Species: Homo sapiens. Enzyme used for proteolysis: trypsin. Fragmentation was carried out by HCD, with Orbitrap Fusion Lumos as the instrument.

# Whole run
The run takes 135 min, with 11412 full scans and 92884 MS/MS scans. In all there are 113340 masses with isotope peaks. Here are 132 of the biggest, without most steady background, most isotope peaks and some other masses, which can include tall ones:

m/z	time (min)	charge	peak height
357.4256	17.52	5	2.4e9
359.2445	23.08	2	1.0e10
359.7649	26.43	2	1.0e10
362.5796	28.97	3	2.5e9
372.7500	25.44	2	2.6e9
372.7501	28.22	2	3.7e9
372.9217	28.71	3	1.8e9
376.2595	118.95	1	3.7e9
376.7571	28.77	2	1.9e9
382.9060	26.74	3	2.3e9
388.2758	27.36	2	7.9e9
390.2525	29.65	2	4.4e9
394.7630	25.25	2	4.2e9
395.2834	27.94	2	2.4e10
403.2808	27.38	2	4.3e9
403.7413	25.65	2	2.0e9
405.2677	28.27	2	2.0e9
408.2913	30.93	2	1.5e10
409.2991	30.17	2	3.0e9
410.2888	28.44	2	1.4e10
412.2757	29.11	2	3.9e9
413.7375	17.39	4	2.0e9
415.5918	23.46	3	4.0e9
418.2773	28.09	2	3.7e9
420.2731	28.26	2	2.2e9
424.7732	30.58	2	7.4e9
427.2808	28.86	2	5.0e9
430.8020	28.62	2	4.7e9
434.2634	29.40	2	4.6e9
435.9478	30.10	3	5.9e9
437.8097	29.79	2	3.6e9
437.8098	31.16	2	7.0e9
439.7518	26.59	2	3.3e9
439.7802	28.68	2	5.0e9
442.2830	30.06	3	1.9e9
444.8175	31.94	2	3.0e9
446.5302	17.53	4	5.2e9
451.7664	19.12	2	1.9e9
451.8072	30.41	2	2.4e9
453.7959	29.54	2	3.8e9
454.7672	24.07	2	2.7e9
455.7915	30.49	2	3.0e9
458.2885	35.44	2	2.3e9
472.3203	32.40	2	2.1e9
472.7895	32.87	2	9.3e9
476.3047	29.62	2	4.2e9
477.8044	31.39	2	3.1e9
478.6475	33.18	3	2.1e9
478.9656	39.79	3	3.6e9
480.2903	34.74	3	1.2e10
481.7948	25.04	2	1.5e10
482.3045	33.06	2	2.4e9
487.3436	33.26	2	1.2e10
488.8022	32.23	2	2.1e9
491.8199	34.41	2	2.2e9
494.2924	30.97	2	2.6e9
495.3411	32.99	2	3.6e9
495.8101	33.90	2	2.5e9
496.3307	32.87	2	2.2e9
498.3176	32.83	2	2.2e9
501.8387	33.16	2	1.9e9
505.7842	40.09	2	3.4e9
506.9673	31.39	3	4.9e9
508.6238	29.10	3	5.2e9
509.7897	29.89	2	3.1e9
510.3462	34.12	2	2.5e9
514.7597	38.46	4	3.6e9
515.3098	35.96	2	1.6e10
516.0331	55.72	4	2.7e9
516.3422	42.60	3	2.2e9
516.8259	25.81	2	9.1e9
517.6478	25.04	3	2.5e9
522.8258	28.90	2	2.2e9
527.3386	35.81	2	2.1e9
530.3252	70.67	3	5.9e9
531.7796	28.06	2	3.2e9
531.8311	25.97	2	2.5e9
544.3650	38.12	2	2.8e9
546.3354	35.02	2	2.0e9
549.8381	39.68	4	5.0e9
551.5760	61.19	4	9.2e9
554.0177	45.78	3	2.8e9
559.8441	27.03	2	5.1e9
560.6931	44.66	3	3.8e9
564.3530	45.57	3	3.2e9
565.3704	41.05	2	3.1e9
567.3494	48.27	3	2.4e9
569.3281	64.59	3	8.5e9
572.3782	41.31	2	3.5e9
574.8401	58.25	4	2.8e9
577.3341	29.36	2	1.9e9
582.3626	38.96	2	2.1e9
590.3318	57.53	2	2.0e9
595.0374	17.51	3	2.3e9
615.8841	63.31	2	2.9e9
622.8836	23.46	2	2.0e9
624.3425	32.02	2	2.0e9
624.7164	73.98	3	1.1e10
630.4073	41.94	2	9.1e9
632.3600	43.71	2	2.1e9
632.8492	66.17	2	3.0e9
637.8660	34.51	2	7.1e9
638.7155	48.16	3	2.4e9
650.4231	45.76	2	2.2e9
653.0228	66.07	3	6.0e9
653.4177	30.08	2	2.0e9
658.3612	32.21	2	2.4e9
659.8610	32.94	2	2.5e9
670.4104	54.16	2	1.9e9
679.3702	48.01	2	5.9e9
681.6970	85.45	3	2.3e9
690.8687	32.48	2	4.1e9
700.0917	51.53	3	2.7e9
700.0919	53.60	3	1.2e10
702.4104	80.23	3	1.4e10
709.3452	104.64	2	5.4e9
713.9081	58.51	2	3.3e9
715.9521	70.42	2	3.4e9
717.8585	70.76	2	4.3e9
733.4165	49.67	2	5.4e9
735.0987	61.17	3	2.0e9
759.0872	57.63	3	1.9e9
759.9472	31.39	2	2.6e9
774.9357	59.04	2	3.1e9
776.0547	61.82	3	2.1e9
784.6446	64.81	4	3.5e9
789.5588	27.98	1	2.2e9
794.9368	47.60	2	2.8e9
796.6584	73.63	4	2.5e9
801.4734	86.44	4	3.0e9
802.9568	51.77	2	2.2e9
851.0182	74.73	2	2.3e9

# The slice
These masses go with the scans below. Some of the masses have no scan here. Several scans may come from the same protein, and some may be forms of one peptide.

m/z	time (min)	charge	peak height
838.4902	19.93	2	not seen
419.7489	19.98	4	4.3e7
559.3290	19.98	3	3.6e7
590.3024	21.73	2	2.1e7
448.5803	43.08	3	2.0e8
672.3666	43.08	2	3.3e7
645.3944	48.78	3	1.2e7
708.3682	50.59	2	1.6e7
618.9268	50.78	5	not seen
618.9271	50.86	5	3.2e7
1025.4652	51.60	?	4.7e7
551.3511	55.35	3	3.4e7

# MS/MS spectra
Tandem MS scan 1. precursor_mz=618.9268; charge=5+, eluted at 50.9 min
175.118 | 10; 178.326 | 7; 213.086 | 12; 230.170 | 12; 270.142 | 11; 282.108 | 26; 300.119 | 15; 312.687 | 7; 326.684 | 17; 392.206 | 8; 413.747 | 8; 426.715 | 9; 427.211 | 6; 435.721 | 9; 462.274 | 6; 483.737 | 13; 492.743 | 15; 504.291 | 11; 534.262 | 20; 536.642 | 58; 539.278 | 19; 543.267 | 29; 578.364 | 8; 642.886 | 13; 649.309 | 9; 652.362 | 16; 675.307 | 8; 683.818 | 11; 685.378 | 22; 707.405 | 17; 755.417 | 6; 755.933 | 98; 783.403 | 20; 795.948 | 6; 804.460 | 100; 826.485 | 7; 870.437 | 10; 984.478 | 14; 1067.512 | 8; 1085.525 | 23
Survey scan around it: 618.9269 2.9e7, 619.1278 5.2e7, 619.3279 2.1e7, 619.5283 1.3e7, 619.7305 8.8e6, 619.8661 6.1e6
Labelled peaks: y1+ +R = 175.118, y5+ = 685.378, y7++ +LK[TMT6plex] = 578.364, y8++ +E = 642.886, y9++ +E = 707.405, y10++ +P = 755.933, y10+++ = 504.291, y11++ +P = 804.460, y11+++ = 536.642, b3+ +[TMT6plex]-GHD = 539.278, b3++ = 270.142, b4+ +L = 652.362, b4++ = 326.684, b5+ +M = 783.403, b5++ = 392.206, b6+ +S = 870.437, b6++ = 435.721, b7+ +N = 984.478, b7++ = 492.743, b8+ +T = 1085.525, b8++ = 543.267, b10++ +PD = 649.309, y11-NH3++ = 795.948, b6-H2O++ = 426.715, b7-H2O++ = 483.737, b8-H2O+ = 1067.512, b8-H2O++ = 534.262, b11-H2O++ = 683.818, int PD = 213.086, int PDS-H2O = 282.108, int PDS = 300.119, int PEELK[TMT6plex] = 826.485, intact tag = 230.170
Call: [TMT6plex]-GHDLMSNTPDSVPPEELK[TMT6plex]PYHIR
Reliability: almost certain
Source protein: Aspartate--tRNA ligase, mitochondrial (DARS2, Q6PI48)

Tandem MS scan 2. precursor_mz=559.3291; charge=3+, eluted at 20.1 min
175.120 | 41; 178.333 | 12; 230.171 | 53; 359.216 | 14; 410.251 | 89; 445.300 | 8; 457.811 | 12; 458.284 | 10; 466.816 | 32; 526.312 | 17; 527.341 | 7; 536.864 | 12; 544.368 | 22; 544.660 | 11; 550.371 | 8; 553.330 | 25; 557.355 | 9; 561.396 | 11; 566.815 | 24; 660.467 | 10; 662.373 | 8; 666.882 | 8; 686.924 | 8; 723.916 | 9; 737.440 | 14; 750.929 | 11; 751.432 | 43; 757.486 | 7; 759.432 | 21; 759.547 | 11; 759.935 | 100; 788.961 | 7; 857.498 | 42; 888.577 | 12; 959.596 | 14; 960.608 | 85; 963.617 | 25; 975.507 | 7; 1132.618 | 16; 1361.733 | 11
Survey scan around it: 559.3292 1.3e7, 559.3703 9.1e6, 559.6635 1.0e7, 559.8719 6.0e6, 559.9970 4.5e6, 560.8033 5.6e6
Labelled peaks: y1+ +R = 175.120, y5++ = 410.251, y8+ +PTD = 1132.618, y8++ = 566.815, y10++ +SK[TMT6plex] = 788.961, y10+++ = 526.312, b3+ +VSK[TMT6plex] = 544.368, b6+ +PTD = 857.498, b9++ +SK[TMT6plex]A = 686.924, b10++ +E = 751.432, b3-NH3+ = 527.341, precursor-H2O+++ = 553.330, intact tag = 230.171
Call: VSK[TMT6plex]PTDSK[TMT6plex]AER
Reliability: almost certain
Source protein: Aspartate--tRNA ligase, mitochondrial (DARS2, Q6PI48)

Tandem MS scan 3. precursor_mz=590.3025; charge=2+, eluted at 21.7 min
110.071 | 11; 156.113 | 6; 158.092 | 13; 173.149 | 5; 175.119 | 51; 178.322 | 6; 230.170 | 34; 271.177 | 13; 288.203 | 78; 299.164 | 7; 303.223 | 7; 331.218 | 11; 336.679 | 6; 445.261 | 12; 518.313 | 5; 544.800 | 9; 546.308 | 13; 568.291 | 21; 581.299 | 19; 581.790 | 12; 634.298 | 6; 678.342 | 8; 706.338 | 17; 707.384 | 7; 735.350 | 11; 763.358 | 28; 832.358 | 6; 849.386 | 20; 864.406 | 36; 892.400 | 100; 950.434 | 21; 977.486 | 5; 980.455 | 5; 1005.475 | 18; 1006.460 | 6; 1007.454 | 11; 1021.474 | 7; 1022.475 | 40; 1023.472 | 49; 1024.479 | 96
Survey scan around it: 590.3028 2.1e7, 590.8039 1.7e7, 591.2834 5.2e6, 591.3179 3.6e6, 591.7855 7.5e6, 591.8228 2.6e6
Labelled peaks: y1+ +R = 175.119, y2+ +L = 288.203, y5+ +C[Carbamidomethyl]GE = 634.298, y6+ +T = 735.350, y7+ +N = 849.386, b1+ +[TMT6plex]-T = 331.218, b2+ +N = 445.261, b3+ +T = 546.308, b4+ +C[Carbamidomethyl] = 706.338, b5+ +G = 763.358, b6+ +E = 892.400, b7+ +L = 1005.475, y1-NH3+ = 158.092, y2-NH3+ = 271.177, y7-NH3+ = 832.358, a1+ = 303.223, a3+ = 518.313, a4+ = 678.342, a6+ = 864.406, a7+ = 977.486, precursor-H2O++ = 581.299, precursor-NH3++ = 581.790, intact tag = 230.170
Call: [TMT6plex]-TNTC[Carbamidomethyl]GELR
Reliability: almost certain
Source protein: Aspartate--tRNA ligase, mitochondrial (DARS2, Q6PI48)

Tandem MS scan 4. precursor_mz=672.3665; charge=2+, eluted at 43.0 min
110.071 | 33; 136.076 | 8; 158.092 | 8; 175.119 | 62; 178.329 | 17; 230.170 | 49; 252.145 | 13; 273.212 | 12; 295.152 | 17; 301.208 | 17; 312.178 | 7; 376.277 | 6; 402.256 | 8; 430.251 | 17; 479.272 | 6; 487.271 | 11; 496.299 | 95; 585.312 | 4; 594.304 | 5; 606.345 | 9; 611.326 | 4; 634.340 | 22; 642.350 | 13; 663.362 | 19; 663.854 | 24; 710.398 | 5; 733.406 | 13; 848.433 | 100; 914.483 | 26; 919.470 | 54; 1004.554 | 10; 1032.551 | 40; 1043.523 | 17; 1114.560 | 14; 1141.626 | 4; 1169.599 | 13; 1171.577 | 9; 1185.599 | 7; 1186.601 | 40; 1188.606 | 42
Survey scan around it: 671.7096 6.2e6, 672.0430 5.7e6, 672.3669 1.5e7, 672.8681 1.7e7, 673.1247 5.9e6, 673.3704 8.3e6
Labelled peaks: y1+ +R = 175.119, y2+ +H = 312.178, y4+ +AL = 496.299, y5+ +D = 611.326, y6+ +V = 710.398, y8+ +GF = 914.483, y9+ +E = 1043.523, b1+ +[TMT6plex]-A = 301.208, b2+ +E = 430.251, b3+ +G = 487.271, b4+ +F = 634.340, b5+ +V = 733.406, b6+ +D = 848.433, b7+ +A = 919.470, b8+ +L = 1032.551, b9++ +H = 585.312, y1-NH3+ = 158.092, y2-NH3+ = 295.152, y4-NH3+ = 479.272, y5-NH3+ = 594.304, a1+ = 273.212, a2+ = 402.256, a4+ = 606.345, precursor-H2O++ = 663.362, precursor-NH3++ = 663.854, imm H = 110.071, intact tag = 230.170
Call: [TMT6plex]-AEGFVDALHR
Reliability: almost certain
Source protein: Far upstream element-binding protein 3 (FUBP3, Q96I24)

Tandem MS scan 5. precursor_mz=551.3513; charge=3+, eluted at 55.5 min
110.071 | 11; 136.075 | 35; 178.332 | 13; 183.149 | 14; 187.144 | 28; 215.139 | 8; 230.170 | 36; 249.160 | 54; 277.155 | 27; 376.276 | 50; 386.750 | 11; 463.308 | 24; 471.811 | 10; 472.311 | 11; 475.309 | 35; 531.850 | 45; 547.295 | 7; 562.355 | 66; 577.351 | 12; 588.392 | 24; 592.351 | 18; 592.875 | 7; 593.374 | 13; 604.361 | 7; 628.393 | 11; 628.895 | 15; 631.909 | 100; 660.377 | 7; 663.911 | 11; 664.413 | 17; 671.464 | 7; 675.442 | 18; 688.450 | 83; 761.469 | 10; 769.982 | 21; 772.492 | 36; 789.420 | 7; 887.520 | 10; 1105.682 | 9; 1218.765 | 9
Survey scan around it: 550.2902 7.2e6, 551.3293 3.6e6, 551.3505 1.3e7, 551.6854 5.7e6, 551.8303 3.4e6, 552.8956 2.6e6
Labelled peaks: y1+ +K[TMT6plex] = 376.276, y2+ +S = 463.308, y3+ +E = 592.351, y4++ +K[TMT6plex] = 475.309, y5++ +L = 531.850, y6++ +L = 588.392, y7++ +S = 631.909, y8++ +I = 688.450, y9++ +Y = 769.982, b2+ +IY = 277.155, y9-NH3++ = 761.469, a2+ = 249.160, int SLLK[TMT6plex] = 671.464, imm Y = 136.075, intact tag = 230.170
Call: IYISLLK[TMT6plex]ESK[TMT6plex]
Reliability: almost certain
Source protein: Catenin delta-1 (CTNND1, O60716)

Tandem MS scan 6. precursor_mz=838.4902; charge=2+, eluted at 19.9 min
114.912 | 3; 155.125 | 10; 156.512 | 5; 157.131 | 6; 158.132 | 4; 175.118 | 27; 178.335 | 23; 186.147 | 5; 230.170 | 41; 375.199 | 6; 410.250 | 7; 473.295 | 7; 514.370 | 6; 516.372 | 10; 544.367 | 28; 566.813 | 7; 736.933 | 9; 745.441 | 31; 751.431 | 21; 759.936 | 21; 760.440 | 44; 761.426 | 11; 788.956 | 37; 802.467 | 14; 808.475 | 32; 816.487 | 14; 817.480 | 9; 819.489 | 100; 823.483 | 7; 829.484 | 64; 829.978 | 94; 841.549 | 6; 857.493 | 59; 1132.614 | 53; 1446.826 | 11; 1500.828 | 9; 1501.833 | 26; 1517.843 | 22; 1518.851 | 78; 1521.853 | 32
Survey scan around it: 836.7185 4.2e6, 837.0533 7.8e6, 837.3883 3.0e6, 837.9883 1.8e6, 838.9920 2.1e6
Same neutral mass as scan 2, in a different charge state and at about the same time. The peaks in common include scan 2's b3+, b6+, b10++, y1+, y5++, y8+, y8++ and y10++.
Labelled peaks: y1+ +R = 175.118, y3+ +AE = 375.199, y5+ +SK[TMT6plex] = 819.489, y5++ = 410.250, y8+ +PTD = 1132.614, y8++ = 566.813, y9++ +K[TMT6plex] = 745.441, y10++ +S = 788.956, b3+ +VSK[TMT6plex] = 544.367, b6+ +PTD = 857.493, b10++ = 751.431, y5-NH3+ = 802.467, y9-NH3++ = 736.933, a3+ = 516.372, precursor-H2O++ = 829.484, precursor-NH3++ = 829.978, intact tag = 230.170
Call: VSK[TMT6plex]PTDSK[TMT6plex]AER
Reliability: almost certain
Source protein: Aspartate--tRNA ligase, mitochondrial (DARS2, Q6PI48)

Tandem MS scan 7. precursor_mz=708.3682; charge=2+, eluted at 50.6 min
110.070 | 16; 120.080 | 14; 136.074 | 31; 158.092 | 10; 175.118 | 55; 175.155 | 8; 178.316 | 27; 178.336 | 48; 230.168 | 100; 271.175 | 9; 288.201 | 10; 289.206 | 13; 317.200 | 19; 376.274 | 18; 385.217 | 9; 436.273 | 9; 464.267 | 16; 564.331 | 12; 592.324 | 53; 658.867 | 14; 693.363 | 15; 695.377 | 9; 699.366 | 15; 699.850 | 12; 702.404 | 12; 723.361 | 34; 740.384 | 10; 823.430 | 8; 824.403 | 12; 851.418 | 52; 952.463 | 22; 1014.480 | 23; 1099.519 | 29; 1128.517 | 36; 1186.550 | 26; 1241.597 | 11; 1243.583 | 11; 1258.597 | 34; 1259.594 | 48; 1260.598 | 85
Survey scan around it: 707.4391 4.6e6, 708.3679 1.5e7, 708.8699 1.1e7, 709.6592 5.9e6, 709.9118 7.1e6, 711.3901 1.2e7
Labelled peaks: y1+ +R = 175.118, y2+ +L = 288.201, y5+ +QYN = 693.363, y6+ +M = 824.403, y7+ +Q = 952.463, y8+ +F = 1099.519, b1+ +[TMT6plex]-S = 317.200, b2+ +F = 464.267, b3+ +Q = 592.324, b4+ +M = 723.361, b5+ +Q = 851.418, b6+ +Y = 1014.480, b7+ +N = 1128.517, b8+ +L = 1241.597, y1-NH3+ = 158.092, y2-NH3+ = 271.175, y3-NH3+ = 385.217, a1+ = 289.206, a2+ = 436.273, a3+ = 564.331, a5+ = 823.430, precursor-H2O++ = 699.366, precursor-NH3++ = 699.850, imm F = 120.080, imm Y = 136.074, intact tag = 230.168
Call: [TMT6plex]-SFQMQYNLR
Reliability: almost certain
Source protein: Aspartate--tRNA ligase, mitochondrial (DARS2, Q6PI48)

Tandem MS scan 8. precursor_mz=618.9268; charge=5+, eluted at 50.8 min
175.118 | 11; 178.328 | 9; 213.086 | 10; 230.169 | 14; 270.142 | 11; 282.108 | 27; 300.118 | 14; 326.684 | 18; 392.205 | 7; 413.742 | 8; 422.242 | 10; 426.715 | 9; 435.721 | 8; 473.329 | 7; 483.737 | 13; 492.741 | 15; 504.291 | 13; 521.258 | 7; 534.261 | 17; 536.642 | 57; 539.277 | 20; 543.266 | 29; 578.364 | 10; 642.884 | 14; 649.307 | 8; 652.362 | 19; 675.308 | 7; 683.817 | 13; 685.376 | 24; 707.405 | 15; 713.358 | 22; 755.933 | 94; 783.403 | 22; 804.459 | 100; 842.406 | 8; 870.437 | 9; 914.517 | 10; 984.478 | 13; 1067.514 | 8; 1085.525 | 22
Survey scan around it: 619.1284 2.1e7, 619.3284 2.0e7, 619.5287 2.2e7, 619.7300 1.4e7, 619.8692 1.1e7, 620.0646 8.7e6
Same precursor as scan 1 and at about the same time. Shared peaks include that scan's y5+, y7++, y8++, y9++, y10++, y10+++, y11++ and y11+++.
Labelled peaks: y1+ +R = 175.118, y5+ = 685.376, y7++ +LK[TMT6plex] = 578.364, y8++ +E = 642.884, y9++ +E = 707.405, y10++ +P = 755.933, y10+++ = 504.291, y11++ +P = 804.459, y11+++ = 536.642, b3+ +[TMT6plex]-GHD = 539.277, b3++ = 270.142, b4+ +L = 652.362, b4++ = 326.684, b5+ +M = 783.403, b5++ = 392.205, b6+ +S = 870.437, b6++ = 435.721, b7+ +N = 984.478, b7++ = 492.741, b8+ +T = 1085.525, b8++ = 543.266, b10++ +PD = 649.307, b6-H2O++ = 426.715, b7-H2O++ = 483.737, b8-H2O+ = 1067.514, b8-H2O++ = 534.261, b11-H2O++ = 683.817, int PD = 213.086, int PDS-H2O = 282.108, int PDS = 300.118, intact tag = 230.169
Call: [TMT6plex]-GHDLMSNTPDSVPPEELK[TMT6plex]PYHIR
Reliability: almost certain
Source protein: Aspartate--tRNA ligase, mitochondrial (DARS2, Q6PI48)

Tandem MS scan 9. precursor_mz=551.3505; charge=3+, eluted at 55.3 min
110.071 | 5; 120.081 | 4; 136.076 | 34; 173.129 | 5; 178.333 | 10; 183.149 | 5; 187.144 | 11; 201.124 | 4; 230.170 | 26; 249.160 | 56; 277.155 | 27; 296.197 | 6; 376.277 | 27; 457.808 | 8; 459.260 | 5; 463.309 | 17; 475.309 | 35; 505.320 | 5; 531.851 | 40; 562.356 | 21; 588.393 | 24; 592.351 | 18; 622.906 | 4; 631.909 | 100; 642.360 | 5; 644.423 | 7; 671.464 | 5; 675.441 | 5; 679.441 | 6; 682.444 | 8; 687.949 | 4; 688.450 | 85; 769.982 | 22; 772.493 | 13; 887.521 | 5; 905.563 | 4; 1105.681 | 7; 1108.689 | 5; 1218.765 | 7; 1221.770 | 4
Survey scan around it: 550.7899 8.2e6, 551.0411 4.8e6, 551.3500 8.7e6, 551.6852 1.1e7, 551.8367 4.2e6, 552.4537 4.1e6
The same precursor as scan 5 and at about the same time. Shared peaks include scan 5's y2+, y3+, y4++, y5++, y6++, y7++, y8++ and y9++.
Labelled peaks: y1+ +K[TMT6plex] = 376.277, y2+ +S = 463.309, y3+ +E = 592.351, y4++ +K[TMT6plex] = 475.309, y5++ +L = 531.851, y6++ +L = 588.393, y7++ +S = 631.909, y8++ +I = 688.450, y9++ +Y = 769.982, b2+ +IY = 277.155, y7-H2O++ = 622.906, y8-H2O++ = 679.441, b4-H2O+ = 459.260, a2+ = 249.160, int IS-CO = 173.129, int IS = 201.124, int SLLK[TMT6plex] = 671.464, imm Y = 136.076, intact tag = 230.170
Call: IYISLLK[TMT6plex]ESK[TMT6plex]
Reliability: almost certain
Source protein: Catenin delta-1 (CTNND1, O60716)

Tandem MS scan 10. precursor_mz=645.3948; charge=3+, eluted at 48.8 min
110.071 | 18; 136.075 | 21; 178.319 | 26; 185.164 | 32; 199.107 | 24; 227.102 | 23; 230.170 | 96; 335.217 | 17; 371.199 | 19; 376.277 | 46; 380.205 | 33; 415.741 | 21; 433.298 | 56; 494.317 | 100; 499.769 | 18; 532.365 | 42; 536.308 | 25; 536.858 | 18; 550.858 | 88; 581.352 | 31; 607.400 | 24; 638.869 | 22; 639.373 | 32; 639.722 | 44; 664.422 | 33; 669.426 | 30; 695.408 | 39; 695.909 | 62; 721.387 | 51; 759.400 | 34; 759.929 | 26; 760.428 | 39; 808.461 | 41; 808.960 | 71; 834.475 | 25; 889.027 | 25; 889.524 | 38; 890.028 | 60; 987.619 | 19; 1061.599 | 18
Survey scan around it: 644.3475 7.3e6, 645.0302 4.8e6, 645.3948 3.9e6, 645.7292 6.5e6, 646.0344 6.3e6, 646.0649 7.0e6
Labelled peaks: y1+ +K[TMT6plex] = 376.277, y2+ +C[Carbamidomethyl] = 536.308, y4+ +NA = 721.387, y5+ +L = 834.475, b5+ = 987.619, b5++ = 494.317, b6++ +L = 550.858, b7++ +L = 607.400, b8++ +N = 664.422, precursor-NH3+++ = 639.722, intact tag = 230.170
Call: [TMT6plex]-VK[TMT6plex]TAELLNAC[Carbamidomethyl]K[TMT6plex]
Reliability: almost certain
Source protein: Aspartate--tRNA ligase, mitochondrial (DARS2, Q6PI48)

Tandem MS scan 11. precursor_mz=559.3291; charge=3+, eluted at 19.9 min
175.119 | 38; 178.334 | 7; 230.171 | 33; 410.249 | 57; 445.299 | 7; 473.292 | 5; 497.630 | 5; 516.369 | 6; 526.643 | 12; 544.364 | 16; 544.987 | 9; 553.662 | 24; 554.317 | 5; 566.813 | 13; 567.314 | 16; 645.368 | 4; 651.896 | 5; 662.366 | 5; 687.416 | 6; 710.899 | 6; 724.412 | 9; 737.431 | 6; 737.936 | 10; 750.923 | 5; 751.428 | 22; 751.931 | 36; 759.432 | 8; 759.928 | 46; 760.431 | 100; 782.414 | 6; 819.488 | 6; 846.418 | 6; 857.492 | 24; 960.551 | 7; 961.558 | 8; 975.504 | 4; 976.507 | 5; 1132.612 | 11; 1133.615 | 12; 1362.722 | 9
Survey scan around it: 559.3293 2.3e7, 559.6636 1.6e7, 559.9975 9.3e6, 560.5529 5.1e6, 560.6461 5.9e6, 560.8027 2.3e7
Labelled peaks: y1+ +R = 175.119, y5+ = 819.488, y5++ = 410.249, y8+ +PTD = 1132.612, y8++ = 566.813, b3+ +VSK[TMT6plex] = 544.364, b6+ +PTD = 857.492, b10++ = 751.428, a3+ = 516.369, precursor-NH3+++ = 553.662, intact tag = 230.171, y8++ isotope = 567.314, b10++ isotope = 751.931, y8+ isotope = 1133.615
Call: VSK[TMT6plex]PTDSK[TMT6plex]AER
Reliability: less likely
Source protein: Aspartate--tRNA ligase, mitochondrial (DARS2, Q6PI48), if the peptide is right

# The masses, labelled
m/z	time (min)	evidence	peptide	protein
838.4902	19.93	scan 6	VSK[TMT6plex]PTDSK[TMT6plex]AER	DARS2
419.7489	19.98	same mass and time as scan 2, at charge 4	VSK[TMT6plex]PTDSK[TMT6plex]AER	DARS2
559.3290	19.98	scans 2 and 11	VSK[TMT6plex]PTDSK[TMT6plex]AER	DARS2
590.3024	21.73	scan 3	[TMT6plex]-TNTC[Carbamidomethyl]GELR	DARS2
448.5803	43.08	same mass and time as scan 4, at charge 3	[TMT6plex]-AEGFVDALHR	FUBP3
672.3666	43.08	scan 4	[TMT6plex]-AEGFVDALHR	FUBP3
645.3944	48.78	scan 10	[TMT6plex]-VK[TMT6plex]TAELLNAC[Carbamidomethyl]K[TMT6plex]	DARS2
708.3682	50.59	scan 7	[TMT6plex]-SFQMQYNLR	DARS2
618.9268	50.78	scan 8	[TMT6plex]-GHDLMSNTPDSVPPEELK[TMT6plex]PYHIR	DARS2
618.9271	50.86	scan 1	[TMT6plex]-GHDLMSNTPDSVPPEELK[TMT6plex]PYHIR	DARS2
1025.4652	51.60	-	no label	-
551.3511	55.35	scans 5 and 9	IYISLLK[TMT6plex]ESK[TMT6plex]	CTNND1

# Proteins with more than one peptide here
- Scans 1, 2, 3, 6, 7, 8 and 10: 5 peptides of Aspartate--tRNA ligase, mitochondrial (DARS2, Q6PI48). These scans cover residues 51-58, 143-153, 180-188 and 610-643 of its 645 residues. Scan 11 may belong here too.